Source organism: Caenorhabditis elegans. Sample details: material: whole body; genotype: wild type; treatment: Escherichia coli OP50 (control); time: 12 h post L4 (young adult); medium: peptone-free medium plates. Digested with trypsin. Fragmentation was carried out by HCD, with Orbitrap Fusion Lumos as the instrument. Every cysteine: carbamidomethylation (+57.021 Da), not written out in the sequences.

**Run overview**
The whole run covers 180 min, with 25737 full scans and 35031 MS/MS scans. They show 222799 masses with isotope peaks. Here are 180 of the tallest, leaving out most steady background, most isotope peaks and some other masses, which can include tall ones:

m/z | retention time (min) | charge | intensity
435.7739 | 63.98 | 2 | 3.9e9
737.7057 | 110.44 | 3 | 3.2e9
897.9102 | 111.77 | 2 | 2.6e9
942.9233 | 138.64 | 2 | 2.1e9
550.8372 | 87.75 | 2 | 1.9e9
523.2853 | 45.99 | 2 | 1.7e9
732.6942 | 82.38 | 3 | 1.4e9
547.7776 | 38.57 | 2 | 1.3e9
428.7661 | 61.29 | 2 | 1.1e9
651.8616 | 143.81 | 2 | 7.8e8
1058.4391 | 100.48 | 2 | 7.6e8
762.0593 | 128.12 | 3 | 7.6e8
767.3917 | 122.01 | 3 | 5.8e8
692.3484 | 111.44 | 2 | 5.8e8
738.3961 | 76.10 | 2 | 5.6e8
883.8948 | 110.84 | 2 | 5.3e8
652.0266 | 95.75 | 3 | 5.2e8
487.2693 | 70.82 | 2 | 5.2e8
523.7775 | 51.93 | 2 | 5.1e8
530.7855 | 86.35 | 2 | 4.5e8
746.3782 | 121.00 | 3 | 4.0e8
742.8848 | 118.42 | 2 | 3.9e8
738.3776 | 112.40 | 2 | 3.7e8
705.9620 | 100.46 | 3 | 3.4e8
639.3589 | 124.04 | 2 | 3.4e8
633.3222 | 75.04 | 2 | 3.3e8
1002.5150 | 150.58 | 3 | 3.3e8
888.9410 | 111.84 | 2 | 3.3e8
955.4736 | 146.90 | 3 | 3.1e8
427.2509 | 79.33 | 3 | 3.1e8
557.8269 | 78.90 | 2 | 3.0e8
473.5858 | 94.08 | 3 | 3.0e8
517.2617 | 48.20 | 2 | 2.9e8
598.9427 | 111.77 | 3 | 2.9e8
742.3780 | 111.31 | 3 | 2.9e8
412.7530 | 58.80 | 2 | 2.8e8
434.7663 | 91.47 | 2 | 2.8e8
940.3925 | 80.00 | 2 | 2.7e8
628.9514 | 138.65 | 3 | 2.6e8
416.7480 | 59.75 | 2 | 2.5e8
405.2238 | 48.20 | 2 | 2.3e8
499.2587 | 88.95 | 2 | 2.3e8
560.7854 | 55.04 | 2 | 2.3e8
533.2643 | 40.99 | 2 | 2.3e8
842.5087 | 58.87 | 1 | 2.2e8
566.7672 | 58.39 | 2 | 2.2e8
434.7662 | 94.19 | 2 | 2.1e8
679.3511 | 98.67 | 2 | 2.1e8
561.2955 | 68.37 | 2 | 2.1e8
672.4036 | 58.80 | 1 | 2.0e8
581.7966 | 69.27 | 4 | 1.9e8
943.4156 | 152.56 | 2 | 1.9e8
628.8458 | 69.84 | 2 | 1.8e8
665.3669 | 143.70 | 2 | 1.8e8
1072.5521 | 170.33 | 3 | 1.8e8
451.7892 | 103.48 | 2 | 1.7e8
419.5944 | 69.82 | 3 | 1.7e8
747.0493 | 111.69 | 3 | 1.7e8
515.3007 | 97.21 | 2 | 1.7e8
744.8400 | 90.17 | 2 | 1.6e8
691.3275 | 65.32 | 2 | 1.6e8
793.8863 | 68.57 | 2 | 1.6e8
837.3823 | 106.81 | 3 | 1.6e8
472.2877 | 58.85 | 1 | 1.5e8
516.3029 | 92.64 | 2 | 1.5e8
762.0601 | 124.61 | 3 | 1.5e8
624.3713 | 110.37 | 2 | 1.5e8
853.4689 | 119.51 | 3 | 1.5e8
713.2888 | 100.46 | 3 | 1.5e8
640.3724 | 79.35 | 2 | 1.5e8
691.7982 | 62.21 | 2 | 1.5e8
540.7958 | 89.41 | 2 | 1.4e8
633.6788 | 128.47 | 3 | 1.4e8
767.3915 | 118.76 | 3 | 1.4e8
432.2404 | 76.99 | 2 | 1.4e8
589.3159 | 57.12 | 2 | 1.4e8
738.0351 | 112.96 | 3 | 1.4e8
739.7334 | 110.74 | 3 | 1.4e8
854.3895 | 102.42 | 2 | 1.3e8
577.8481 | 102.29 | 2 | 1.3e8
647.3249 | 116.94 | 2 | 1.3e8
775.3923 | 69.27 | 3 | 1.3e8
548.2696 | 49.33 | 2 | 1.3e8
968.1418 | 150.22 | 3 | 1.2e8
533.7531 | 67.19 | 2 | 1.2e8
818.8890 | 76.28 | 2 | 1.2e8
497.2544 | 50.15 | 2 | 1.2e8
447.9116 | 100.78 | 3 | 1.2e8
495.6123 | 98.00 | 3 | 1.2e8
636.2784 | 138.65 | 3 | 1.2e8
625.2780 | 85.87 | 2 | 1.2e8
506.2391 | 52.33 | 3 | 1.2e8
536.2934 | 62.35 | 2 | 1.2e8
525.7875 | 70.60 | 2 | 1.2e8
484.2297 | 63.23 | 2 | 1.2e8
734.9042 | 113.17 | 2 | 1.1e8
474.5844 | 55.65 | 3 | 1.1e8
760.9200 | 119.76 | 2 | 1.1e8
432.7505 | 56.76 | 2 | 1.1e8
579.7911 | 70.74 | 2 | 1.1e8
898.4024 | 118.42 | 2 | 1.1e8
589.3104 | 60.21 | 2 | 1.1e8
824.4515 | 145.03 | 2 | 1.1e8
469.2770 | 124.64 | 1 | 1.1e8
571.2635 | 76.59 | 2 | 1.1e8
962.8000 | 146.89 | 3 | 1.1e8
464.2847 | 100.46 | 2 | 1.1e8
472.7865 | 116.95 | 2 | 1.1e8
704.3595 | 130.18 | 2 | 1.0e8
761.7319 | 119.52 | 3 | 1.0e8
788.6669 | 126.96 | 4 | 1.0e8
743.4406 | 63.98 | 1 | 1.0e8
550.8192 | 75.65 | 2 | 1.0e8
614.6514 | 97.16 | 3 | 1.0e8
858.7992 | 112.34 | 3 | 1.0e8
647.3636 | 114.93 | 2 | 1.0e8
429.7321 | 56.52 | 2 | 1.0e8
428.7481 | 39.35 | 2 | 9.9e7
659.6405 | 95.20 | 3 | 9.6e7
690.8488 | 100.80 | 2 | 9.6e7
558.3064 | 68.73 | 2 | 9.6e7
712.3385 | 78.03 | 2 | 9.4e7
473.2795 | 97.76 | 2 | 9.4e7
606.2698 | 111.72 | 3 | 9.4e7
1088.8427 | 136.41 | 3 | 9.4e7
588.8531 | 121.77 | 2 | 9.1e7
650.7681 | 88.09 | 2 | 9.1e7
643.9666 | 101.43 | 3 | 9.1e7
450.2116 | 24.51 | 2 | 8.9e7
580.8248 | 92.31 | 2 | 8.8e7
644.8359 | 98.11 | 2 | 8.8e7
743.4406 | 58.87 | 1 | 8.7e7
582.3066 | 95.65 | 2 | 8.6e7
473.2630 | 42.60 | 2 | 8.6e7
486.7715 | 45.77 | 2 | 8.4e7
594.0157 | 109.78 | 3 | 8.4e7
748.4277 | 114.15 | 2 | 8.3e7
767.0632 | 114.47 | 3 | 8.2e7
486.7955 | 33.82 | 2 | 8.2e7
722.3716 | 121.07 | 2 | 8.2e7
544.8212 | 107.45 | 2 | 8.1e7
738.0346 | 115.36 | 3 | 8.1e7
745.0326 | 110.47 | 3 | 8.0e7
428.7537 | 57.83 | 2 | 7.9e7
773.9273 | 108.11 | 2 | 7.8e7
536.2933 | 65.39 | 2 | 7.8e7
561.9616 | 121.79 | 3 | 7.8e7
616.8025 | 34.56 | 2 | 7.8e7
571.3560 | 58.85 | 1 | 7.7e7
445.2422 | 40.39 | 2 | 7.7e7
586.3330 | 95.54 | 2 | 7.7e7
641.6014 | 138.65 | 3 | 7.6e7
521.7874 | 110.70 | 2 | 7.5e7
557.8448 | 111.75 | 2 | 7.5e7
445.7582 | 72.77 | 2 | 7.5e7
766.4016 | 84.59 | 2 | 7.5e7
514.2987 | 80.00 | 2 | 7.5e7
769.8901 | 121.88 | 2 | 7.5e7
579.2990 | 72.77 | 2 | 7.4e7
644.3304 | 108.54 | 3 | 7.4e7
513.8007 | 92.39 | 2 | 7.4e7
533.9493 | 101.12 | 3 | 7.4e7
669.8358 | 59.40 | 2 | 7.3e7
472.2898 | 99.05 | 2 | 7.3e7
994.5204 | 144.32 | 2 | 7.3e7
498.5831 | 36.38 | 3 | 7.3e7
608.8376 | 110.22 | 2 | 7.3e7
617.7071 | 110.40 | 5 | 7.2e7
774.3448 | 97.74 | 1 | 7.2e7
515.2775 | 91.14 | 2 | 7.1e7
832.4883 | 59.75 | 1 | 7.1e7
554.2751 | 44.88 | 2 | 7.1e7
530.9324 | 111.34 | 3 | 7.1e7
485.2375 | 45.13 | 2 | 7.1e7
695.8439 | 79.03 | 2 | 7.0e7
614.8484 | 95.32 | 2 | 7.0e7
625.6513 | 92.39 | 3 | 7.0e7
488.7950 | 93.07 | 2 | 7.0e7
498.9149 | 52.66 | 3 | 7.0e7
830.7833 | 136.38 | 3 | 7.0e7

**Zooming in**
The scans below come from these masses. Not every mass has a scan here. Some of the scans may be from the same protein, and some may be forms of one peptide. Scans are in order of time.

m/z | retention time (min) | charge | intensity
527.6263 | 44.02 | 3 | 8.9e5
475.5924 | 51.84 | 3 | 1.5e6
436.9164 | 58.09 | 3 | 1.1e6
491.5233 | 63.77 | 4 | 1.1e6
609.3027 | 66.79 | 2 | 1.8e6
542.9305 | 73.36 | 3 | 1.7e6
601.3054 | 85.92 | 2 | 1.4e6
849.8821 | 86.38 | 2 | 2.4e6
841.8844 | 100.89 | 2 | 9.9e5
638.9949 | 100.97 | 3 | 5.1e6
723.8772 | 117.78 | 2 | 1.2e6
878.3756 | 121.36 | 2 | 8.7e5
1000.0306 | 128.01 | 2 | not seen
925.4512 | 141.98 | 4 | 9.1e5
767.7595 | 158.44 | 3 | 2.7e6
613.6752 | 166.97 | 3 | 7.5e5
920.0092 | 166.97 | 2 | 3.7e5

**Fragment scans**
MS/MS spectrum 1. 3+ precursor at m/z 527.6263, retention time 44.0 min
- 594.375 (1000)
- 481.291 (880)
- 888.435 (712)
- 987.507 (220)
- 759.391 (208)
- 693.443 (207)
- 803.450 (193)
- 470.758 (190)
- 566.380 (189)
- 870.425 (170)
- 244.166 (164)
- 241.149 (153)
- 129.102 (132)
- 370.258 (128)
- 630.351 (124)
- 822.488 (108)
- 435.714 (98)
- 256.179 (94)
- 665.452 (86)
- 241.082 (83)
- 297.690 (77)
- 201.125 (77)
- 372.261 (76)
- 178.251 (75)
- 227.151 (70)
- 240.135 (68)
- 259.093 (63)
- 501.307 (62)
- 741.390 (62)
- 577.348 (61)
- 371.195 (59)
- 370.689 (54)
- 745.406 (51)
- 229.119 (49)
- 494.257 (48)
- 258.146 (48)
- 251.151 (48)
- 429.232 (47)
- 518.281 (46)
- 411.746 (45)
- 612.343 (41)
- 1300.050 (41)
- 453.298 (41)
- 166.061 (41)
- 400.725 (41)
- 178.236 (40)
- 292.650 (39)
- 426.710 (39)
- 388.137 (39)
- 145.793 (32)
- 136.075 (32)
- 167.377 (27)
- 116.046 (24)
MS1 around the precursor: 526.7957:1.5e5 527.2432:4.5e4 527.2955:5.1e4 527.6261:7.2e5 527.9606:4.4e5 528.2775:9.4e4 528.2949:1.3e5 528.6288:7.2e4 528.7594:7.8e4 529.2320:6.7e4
Top hit: RVPQLVEEEEKPK - 99%
Source protein: Probable coatomer subunit gamma (copg-1, Q22498)
Peak identities:
b5	594.375
b4	481.291
y7	888.435
y8	987.507
y6	759.391
b6	693.443
a5	566.380
y7-H2O	870.425
y2	244.166
b4^2+	241.149
y1-H2O	129.102
y5	630.351
b7	822.488
y7-H2O^2+	435.714
b2	256.179
a6	665.452
internal EE-H2O	241.082
b5^2+	297.690
internal VE-CO	201.125
y3	372.261
internal EK-H2O	240.135
internal EE	259.093
y4	501.307
y6-H2O	741.390
b5-NH3	577.348
y6-H2O^2+	371.195
internal VE	229.119
y8^2+	494.257
internal EK	258.146
b7^2+	411.746
y5-H2O	612.343
a4	453.298
internal EEE	388.137

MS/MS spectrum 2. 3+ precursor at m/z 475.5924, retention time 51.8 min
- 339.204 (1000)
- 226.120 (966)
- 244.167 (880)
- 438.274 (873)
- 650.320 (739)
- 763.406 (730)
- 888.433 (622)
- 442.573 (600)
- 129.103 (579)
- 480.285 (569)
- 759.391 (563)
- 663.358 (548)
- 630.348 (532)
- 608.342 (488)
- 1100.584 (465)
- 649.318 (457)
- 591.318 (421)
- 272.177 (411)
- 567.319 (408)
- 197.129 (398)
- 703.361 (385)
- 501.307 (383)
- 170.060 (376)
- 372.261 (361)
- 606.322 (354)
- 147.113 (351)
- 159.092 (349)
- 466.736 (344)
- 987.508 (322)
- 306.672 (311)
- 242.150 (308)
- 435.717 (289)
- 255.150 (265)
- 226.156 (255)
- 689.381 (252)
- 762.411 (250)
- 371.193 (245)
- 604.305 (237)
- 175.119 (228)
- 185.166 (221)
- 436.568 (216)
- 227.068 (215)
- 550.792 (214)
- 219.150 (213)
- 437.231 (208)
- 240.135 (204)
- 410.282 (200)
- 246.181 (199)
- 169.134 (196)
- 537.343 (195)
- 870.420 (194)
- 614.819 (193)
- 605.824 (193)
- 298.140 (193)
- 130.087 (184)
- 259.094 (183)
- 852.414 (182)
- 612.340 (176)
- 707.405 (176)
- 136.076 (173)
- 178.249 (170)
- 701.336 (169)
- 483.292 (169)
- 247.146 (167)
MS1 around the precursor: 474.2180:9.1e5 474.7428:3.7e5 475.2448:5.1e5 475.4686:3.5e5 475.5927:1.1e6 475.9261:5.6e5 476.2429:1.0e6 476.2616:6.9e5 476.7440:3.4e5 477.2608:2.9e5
Relative to scan 1, this peptide measures about 156.10 Da lighter. Recurring here: scan 1's y2, y3, y4, y5, y6, y7 and y8. Moved by the same mass: that scan's b5 to 438.274 (b4 here), b6 to 537.343 (b5 here).
Top hit: VPQLVEEEEKPK - 99%
Source protein: Probable coatomer subunit gamma (copg-1, Q22498)
Peak identities:
internal PQL	339.204
internal PQ	226.120
y2	244.167
b4	438.274
y7	888.433
y11^3+	442.573
y1-H2O	129.103
y6	759.391
y11^2+	663.358
y5	630.348
y9	1100.584
internal PQLVE	567.319
b2	197.129
y4	501.307
y3	372.261
y10-NH3^2+	606.322
y1	147.113
y8	987.508
y5-H2O^2+	306.672
y4-H2O^2+	242.150
y7-H2O^2+	435.717
y2-H2O	226.156
y6-H2O^2+	371.193
y9^2+	550.792
a2	169.134
b5	537.343
y7-H2O	870.420
y10^2+	614.819
y10-H2O^2+	605.824
y1-NH3	130.087
internal EE	259.094
y5-H2O	612.340
y4-H2O	483.292

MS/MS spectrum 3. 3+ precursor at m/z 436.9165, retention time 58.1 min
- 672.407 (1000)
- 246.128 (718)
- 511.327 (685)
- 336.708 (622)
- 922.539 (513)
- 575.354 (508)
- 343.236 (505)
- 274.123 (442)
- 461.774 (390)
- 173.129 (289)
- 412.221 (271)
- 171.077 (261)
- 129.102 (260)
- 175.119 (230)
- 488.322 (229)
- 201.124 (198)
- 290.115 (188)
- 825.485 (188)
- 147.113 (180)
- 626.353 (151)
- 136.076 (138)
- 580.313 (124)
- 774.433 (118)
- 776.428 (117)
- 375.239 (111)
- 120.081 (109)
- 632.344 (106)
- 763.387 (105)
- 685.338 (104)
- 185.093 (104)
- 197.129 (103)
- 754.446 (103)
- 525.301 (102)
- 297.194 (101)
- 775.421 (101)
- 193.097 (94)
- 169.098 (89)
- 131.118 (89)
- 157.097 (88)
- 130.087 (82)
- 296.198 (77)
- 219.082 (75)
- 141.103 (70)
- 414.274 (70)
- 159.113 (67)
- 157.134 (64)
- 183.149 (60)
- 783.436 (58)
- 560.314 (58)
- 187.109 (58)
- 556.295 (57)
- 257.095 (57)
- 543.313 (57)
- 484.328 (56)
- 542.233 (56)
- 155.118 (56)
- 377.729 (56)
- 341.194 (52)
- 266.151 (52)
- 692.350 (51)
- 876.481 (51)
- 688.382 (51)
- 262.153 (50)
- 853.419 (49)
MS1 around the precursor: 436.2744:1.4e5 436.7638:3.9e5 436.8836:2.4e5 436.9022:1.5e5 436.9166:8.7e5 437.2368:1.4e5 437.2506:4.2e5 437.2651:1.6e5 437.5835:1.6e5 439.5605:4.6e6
Top hit: ICLPAKDPAPVK - 99%
Source protein: Eukaryotic translation initiation factor 4E-3 (ife-3, O61955)
Peak identities:
a2	246.128
y5	511.327
y9	922.539
y3	343.236
b2	274.123
y9^2+	461.774
internal PAKD	412.221
y1-H2O	129.102
y8	825.485
y1	147.113
y6	626.353
internal PAKDPA	580.313
y7	754.446
internal PAK	297.194
y1-NH3	130.087
y4	414.274
y7^2+	377.729
internal PAP	266.151

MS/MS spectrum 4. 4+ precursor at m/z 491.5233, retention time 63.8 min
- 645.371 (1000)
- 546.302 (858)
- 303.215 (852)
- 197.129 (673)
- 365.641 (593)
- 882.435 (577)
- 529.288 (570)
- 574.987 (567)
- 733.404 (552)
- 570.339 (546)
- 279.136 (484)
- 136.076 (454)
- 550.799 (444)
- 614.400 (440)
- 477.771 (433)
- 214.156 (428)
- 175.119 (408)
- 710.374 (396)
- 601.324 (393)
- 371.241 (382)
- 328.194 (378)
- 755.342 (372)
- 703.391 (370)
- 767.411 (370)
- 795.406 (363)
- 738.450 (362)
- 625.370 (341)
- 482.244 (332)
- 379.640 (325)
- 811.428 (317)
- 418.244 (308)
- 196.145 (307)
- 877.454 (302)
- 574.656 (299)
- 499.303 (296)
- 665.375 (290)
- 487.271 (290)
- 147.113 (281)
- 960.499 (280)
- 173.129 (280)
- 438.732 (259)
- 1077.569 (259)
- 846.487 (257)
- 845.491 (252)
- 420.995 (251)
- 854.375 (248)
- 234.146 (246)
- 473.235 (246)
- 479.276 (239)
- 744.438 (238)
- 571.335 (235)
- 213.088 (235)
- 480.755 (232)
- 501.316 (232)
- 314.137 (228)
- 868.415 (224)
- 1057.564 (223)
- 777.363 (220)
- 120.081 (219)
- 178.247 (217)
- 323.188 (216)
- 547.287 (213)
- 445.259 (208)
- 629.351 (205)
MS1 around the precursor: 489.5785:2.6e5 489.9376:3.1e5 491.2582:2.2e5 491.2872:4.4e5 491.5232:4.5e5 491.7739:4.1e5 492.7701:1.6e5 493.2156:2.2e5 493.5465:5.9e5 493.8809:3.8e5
Top hit: QLPRPQVSPDTVVQDKR - 99%
Source protein: 6-phosphogluconate dehydrogenase, decarboxylating (T25B9.9, Q17761)
Peak identities:
y5	645.371
y4	546.302
y2	303.215
y9^2+	529.288
y15^3+ isotope	574.987
b10-H2O^2+	550.799
a2	214.156
y1	175.119
b11-H2O^2+	601.324
b6-NH3	703.391
y3	418.244
y15^3+	574.656
internal PRPQVS	665.375
prec-NH3^4+	487.271
y8	960.499
y7 isotope	846.487
y7	845.491
internal PRPQ	479.276
y6	744.438
y8^2+	480.755
internal PDT	314.137
y9	1057.564
y5^2+	323.188

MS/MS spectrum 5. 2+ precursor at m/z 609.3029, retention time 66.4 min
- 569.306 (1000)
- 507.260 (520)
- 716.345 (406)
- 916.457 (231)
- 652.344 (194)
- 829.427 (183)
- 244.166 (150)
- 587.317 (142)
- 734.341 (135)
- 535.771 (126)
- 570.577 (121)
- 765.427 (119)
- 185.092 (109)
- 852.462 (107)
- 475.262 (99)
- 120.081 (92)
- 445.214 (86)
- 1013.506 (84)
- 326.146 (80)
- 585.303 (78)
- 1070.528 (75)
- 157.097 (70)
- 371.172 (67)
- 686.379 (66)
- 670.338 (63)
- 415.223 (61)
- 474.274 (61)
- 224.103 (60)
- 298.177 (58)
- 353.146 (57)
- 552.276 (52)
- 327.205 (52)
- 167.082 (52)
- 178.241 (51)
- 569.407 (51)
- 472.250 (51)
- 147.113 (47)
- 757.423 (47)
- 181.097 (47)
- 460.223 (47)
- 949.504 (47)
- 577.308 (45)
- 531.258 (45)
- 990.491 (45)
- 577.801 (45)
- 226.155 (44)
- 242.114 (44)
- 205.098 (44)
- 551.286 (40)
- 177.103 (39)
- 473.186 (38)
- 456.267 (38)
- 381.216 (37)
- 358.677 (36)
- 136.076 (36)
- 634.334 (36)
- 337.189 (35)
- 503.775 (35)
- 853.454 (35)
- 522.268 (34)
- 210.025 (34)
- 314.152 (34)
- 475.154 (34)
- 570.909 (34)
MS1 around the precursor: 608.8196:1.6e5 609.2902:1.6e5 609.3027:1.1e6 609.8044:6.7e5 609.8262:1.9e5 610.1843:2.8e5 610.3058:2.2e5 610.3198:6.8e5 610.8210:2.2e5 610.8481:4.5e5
Top hit: FGPSLM(+15.99)PGGNPK - 99%
Source protein: 6-phosphogluconate dehydrogenase, decarboxylating (T25B9.9, Q17761)
Peak identities:
y6	569.306
y10^2+	507.260
y7	716.345
y9	916.457
y7-CH4SO	652.344
y8	829.427
y2	244.166
y11^2+	535.771
y8-CH4SO	765.427
internal PS	185.092
y9-CH4SO	852.462
y10-CH4SO^2+	475.262
Imm-F	120.081
internal PSLM(+15.99)	445.214
y10	1013.506
internal PGGN	326.146
b6-CH4SO	585.303
y11	1070.528
internal PS-CO	157.097
b4-H2O	371.172
internal GPS-H2O	224.103
internal PSL	298.177
y6-NH3	552.276
internal PS-H2O	167.082
y5	472.250
y1	147.113
prec-CH4SO^2+	577.308
y2-H2O	226.155
internal GPS	242.114
b2	205.098
a2	177.103
y7^2+	358.677

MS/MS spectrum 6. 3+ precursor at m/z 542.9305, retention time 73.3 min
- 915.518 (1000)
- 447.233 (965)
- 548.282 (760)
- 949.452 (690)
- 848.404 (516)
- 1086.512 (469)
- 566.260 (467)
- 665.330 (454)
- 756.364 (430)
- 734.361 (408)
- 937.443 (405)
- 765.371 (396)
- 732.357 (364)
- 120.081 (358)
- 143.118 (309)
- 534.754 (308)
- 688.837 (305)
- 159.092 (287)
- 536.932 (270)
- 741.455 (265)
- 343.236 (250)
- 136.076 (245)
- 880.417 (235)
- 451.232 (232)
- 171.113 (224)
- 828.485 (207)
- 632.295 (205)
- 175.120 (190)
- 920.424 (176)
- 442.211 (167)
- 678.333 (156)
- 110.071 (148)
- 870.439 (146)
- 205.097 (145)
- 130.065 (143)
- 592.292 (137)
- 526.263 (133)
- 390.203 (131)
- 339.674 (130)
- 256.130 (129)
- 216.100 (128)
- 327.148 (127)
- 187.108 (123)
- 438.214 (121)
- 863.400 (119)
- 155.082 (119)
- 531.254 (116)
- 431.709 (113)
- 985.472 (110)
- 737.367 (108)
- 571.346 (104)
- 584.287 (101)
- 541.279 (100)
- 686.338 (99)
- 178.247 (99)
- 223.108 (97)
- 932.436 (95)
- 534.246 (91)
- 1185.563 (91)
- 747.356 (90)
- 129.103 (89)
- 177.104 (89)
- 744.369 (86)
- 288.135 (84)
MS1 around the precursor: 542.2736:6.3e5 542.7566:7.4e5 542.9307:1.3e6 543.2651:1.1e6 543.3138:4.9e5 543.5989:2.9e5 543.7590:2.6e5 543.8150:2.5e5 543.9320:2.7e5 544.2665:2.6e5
Top hit: PGTWVHTNWTGTGGR - 99%
Source protein: 6-phosphogluconate dehydrogenase, decarboxylating (T25B9.9, Q17761)
Peak identities:
y5	447.233
y6	548.282
y9	949.452
y8	848.404
y10	1086.512
y14-H2O^2+	756.364
y7	734.361
y14^2+	765.371
y10-H2O^2+	534.754
Imm-W	159.092
prec-H2O^3+	536.932
y1	175.120
b4	442.211
b6	678.333
Imm-H	110.071
b6^2+	339.674
b3	256.130
internal TN	216.100
b8-H2O^2+	438.214
b2	155.082
y6-NH3	531.254
y11-H2O^2+	584.287
b5	541.279
y12^2+	686.338
internal TW	288.135

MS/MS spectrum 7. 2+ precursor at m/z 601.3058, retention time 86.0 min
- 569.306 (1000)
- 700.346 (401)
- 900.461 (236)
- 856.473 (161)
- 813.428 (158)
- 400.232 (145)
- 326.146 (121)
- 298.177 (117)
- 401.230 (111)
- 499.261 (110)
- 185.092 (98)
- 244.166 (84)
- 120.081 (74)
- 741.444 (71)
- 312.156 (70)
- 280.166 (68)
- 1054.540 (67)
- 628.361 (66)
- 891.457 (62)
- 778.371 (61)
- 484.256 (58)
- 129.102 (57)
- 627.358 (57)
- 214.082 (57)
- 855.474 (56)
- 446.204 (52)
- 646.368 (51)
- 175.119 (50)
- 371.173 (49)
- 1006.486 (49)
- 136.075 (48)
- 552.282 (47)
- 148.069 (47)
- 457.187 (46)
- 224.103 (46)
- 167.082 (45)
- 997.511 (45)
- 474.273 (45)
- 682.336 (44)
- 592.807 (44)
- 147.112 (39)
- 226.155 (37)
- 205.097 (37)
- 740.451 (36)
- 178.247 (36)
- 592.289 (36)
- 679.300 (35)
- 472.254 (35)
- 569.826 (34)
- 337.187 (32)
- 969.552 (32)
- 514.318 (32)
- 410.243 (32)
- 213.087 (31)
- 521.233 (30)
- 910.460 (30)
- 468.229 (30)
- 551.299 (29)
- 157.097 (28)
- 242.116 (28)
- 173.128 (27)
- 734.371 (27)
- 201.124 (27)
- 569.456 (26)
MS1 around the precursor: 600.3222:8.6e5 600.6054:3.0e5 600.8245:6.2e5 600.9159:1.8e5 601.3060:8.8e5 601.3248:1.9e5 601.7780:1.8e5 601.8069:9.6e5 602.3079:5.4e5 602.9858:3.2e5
Compared with scan 5, this peptide measures about 15.99 Da lighter. Recurring here: that scan's b2, y1, y2, y5 and y6. Moved by the same mass, divided by the ion's charge: scan 5's y7 to 700.346, y8 to 813.428, y9 to 900.461, y10 to 997.511, y10^2+ to 499.261.
Top hit: FGPSLMPGGNPK - 99%
Source protein: 6-phosphogluconate dehydrogenase, decarboxylating (T25B9.9, Q17761)
Peak identities:
y6	569.306
y7	700.346
y9	900.461
y8	813.428
internal PGGN	326.146
internal PSL	298.177
y10^2+	499.261
internal PS	185.092
y2	244.166
Imm-F	120.081
internal PSL-H2O	280.166
y11	1054.540
b5-H2O	484.256
y1-H2O	129.102
b4-H2O	371.173
y6-NH3	552.282
internal GPS-H2O	224.103
internal PS-H2O	167.082
y10	997.511
y1	147.112
y2-H2O	226.155
b2	205.097
y5	472.254
internal PS-CO	157.097
internal GPS	242.116
internal SL-CO	173.128
internal SL	201.124

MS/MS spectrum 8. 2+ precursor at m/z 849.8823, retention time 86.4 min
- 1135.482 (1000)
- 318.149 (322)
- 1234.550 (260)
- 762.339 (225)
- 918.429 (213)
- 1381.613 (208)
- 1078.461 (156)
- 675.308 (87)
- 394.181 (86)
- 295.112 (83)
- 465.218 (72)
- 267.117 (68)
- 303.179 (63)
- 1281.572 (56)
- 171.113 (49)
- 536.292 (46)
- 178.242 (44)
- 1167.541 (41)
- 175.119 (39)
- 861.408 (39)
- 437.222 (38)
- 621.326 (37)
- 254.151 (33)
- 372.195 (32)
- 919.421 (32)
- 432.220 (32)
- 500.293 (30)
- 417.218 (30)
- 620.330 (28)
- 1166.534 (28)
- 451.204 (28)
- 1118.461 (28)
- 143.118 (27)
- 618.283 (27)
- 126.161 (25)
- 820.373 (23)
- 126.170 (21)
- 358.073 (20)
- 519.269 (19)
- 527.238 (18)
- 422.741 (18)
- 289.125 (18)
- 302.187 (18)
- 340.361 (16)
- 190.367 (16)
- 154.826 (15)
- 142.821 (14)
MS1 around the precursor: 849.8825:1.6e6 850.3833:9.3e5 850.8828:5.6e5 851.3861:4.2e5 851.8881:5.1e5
Top hit: GIM(+15.99)FVGCGVSGGEEGAR - 99%
Source protein: 6-phosphogluconate dehydrogenase, decarboxylating (T25B9.9, Q17761)
Peak identities:
y12	1135.482
b3	318.149
y13	1234.550
y8	762.339
y10	918.429
y14	1381.613
y11	1078.461
y7	675.308
internal M(+15.99)FV	394.181
internal M(+15.99)F	295.112
b4	465.218
internal M(+15.99)F-CO	267.117
y3	303.179
b2	171.113
y1	175.119
y9	861.408
a4	437.222
b3-CH4SO	254.151
b9-H2O	919.421
y4	432.220
y10-NH3^2+	451.204
y12-NH3	1118.461
a2	143.118
y6	618.283

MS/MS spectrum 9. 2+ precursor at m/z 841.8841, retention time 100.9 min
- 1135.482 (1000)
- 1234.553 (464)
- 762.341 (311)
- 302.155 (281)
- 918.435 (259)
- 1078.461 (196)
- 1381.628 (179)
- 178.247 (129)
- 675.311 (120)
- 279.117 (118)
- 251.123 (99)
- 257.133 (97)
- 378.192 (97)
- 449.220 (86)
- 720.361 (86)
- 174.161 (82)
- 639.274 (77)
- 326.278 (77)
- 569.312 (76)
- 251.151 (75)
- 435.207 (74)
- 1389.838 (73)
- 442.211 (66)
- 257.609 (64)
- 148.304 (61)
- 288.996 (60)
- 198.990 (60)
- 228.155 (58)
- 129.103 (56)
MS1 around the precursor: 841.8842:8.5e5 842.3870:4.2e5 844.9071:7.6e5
Relative to scan 8, the neutral mass is about 16.00 Da lighter. The peaks in common include that scan's y7, y8, y10, y11, y12, y13 and y14. Moved by the same mass: scan 8's b3 to 302.155, b4 to 449.220.
Top hit: GIMFVGCGVSGGEEGAR - 90%
Source protein: 6-phosphogluconate dehydrogenase, decarboxylating (T25B9.9, Q17761)
Peak identities:
y12	1135.482
y13	1234.553
y8	762.341
b3	302.155
y10	918.435
y11	1078.461
y14	1381.628
y7	675.311
internal MF	279.117
internal MF-CO	251.123
b4	449.220
internal MFVG	435.207

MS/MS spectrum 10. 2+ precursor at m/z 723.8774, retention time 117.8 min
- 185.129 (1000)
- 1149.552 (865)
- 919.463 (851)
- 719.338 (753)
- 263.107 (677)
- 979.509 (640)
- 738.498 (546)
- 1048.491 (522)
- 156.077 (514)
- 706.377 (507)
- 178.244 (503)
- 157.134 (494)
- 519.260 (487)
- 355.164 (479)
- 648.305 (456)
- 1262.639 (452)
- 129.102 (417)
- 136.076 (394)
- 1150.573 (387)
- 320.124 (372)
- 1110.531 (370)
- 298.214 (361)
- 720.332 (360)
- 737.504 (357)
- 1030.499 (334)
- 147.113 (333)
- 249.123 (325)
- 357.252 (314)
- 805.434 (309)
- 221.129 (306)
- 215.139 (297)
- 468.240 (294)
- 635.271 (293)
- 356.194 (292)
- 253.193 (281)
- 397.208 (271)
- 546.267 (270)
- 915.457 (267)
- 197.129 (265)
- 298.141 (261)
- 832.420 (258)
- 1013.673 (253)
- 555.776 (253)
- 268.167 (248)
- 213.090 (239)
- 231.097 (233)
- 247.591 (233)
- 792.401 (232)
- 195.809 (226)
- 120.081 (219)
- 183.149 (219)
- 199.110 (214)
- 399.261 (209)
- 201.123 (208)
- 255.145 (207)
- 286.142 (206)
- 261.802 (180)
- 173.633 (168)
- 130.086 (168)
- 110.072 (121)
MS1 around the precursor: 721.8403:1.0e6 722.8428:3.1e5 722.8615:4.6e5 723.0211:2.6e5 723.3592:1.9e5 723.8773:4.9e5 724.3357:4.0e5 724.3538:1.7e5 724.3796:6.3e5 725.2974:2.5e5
Top hit: IALTESIAEYTVH - 99%
Source protein: Probable coatomer subunit gamma (copg-1, Q22498)
Peak identities:
b2	185.129
y10	1149.552
y8	919.463
y6	719.338
y9	1048.491
y1	156.077
a2	157.134
y4	519.260
y5	648.305
y11	1262.639
Imm-Y	136.076
b3	298.214
y9-H2O	1030.499
y3	356.194
y7	832.420
b4	399.261
y2	255.145
Imm-H	110.072

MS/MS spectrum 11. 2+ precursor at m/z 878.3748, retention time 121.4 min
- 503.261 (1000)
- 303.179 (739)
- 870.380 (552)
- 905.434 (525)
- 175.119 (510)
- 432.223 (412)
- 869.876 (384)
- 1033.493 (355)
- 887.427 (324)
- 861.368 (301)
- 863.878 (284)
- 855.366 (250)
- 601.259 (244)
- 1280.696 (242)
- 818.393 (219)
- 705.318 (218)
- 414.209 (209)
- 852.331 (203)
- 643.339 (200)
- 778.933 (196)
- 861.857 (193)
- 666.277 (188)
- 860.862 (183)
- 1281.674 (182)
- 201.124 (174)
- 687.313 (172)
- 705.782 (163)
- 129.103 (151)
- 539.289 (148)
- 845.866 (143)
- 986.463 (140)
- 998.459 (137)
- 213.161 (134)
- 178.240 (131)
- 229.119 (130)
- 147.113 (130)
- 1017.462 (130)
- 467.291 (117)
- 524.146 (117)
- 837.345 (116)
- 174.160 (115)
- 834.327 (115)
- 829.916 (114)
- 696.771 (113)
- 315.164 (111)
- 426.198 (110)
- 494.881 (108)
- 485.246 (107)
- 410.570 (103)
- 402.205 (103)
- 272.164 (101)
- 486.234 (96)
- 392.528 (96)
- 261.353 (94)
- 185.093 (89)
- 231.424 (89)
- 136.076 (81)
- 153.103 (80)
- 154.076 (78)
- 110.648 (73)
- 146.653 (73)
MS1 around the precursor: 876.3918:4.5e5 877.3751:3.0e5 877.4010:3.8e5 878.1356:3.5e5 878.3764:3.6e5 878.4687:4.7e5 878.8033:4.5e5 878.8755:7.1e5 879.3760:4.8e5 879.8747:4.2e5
Top hit: unidentified

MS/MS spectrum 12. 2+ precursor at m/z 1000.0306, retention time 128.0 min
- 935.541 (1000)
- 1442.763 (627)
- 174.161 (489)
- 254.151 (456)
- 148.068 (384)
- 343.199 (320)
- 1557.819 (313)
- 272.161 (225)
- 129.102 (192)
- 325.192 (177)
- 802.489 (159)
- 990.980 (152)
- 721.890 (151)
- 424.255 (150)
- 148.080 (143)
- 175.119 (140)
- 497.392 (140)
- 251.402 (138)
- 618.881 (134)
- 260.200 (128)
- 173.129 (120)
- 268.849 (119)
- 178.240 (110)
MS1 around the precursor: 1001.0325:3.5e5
Top hit: ATVAVDPNDNSIAMNIIIK - 90%
Source protein: Probable coatomer subunit gamma (copg-1, Q22498)
Peak identities:
y13	1442.763
b3-H2O	254.151
b4	343.199
b3	272.161
y1-H2O	129.102
b4-H2O	325.192
y7	802.489
y13^2+	721.890
b5-H2O	424.255
y2	260.200

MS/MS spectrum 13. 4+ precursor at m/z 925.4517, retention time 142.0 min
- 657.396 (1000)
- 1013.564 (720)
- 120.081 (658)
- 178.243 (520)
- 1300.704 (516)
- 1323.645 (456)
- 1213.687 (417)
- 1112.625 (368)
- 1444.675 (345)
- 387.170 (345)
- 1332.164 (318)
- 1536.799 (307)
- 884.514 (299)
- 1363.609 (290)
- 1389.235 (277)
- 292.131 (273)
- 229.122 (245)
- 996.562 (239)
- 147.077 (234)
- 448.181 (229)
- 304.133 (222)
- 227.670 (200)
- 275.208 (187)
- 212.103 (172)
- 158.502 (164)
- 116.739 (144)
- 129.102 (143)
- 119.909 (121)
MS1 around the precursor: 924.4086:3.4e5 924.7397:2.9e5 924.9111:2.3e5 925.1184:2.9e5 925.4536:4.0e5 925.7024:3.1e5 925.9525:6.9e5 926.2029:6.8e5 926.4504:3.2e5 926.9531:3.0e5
Top hit: SSFGSAWEALGDDATREETFQLSTVENIPDAVKK - 60%
Source protein: Probable coatomer subunit gamma (copg-1, Q22498), if the peptide is right
Peak identities:
y6	657.396
y9	1013.564
Imm-F	120.081
y12	1300.704
y24-NH3^2+	1323.645
y11	1213.687
y10	1112.625
y24^2+	1332.164
y8	884.514
internal SFG	292.131
a2	147.077
b5-H2O	448.181
b3-H2O	304.133
y2	275.208
y1-H2O	129.102

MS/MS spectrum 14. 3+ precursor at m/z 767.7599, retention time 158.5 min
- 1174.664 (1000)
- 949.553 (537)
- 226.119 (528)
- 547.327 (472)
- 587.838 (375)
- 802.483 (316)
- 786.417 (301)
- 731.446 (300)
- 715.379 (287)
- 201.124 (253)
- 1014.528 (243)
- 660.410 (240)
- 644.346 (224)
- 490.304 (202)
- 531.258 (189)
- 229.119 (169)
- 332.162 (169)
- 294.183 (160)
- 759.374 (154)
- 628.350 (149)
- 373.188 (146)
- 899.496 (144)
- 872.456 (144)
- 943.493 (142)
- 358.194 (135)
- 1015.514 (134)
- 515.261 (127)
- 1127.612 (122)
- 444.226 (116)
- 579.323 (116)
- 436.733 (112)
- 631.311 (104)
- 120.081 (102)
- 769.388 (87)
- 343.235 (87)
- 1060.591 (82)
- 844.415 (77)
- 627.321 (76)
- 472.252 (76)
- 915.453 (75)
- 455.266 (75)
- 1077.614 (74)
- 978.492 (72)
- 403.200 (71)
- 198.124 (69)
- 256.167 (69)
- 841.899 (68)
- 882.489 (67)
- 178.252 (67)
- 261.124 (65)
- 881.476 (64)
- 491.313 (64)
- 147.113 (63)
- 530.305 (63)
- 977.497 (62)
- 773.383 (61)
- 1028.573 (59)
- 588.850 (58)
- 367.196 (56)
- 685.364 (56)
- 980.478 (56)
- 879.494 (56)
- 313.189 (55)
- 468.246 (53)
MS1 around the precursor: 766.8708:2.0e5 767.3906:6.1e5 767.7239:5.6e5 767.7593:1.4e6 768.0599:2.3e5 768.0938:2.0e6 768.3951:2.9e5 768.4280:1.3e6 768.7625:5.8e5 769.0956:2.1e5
Top hit: VEPYAAQLAAIPQFAALGPVFK - 99%
Source protein: Probable coatomer subunit gamma (copg-1, Q22498)
Peak identities:
y11	1174.664
y9	949.553
internal PQ	226.119
y5	547.327
y11^2+	587.838
y8	802.483
y7	731.446
a2	201.124
b10	1014.528
y6	660.410
internal PYAAQL	644.346
y4	490.304
internal PYAAQ	531.258
b2	229.119
internal PYA	332.162
y2	294.183
b7	759.374
internal PQFAAL	628.350
internal PQF	373.188
b8	872.456
b9	943.493
internal PQFAA	515.261
b11	1127.612
internal PQFA	444.226
y11-NH3^2+	579.323
b6	631.311
Imm-F	120.081
y10-NH3	1060.591
y10	1077.614
internal PYAA	403.200
internal PQ-CO	198.124
internal LAA	256.167
internal PY	261.124
y1	147.113
y5-NH3	530.305
y20-NH3^2+	1028.573
internal AQL	313.189

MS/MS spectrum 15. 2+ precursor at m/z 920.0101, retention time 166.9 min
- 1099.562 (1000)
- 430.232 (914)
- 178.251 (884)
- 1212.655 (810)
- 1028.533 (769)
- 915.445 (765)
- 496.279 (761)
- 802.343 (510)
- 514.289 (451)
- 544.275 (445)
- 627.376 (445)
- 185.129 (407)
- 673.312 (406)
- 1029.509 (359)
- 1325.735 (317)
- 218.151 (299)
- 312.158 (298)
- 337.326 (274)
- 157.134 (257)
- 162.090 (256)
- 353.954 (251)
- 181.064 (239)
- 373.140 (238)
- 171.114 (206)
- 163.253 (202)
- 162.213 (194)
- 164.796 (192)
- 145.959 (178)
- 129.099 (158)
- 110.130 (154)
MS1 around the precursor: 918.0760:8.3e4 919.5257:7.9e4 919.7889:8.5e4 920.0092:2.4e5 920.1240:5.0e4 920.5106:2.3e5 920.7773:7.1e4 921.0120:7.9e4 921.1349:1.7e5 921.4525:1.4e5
Top hit: AIVETIIAIIEENPDAK - 99%
Source protein: Probable coatomer subunit gamma (copg-1, Q22498)
Peak identities:
y10	1099.562
y4	430.232
y11	1212.655
y9	1028.533
y8	915.445
b5-H2O	496.279
b5	514.289
y5	544.275
b6	627.376
b2	185.129
y6	673.312
y12	1325.735
y2	218.151
a2	157.134

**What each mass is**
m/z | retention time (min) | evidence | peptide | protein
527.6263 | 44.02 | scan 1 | RVPQLVEEEEKPK | copg-1
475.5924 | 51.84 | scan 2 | VPQLVEEEEKPK | copg-1
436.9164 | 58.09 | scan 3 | ICLPAKDPAPVK | ife-3
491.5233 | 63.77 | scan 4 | QLPRPQVSPDTVVQDKR | T25B9.9
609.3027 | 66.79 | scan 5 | FGPSLM(+15.99)PGGNPK | T25B9.9
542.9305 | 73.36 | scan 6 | PGTWVHTNWTGTGGR | T25B9.9
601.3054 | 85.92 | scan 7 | FGPSLMPGGNPK | T25B9.9
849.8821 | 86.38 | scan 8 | GIM(+15.99)FVGCGVSGGEEGAR | T25B9.9
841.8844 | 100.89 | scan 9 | GIMFVGCGVSGGEEGAR | T25B9.9
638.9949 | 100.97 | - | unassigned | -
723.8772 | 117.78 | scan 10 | IALTESIAEYTVH | copg-1
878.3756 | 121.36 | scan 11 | unassigned | -
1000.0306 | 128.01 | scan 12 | ATVAVDPNDNSIAMNIIIK | copg-1
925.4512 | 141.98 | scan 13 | SSFGSAWEALGDDATREETFQLSTVENIPDAVKK (uncertain) | copg-1, if the peptide is right
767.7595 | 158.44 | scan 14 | VEPYAAQLAAIPQFAALGPVFK | copg-1
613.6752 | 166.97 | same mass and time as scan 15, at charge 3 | AIVETIIAIIEENPDAK | copg-1
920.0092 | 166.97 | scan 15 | AIVETIIAIIEENPDAK | copg-1

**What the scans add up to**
- Scans 1, 2, 10, 12, 14 and 15: 6 peptides of Probable coatomer subunit gamma (copg-1, Q22498). These scans cover residues 411-427, 588-600, 604-625, 630-642 and 837-855 of its 870 residues. Scan 13 may belong here too.
- Scans 4, 5, 6, 7, 8 and 9: 4 peptides of 6-phosphogluconate dehydrogenase, decarboxylating (T25B9.9, Q17761). These scans cover residues 120-148, 302-318 and 462-476 of its 484 residues.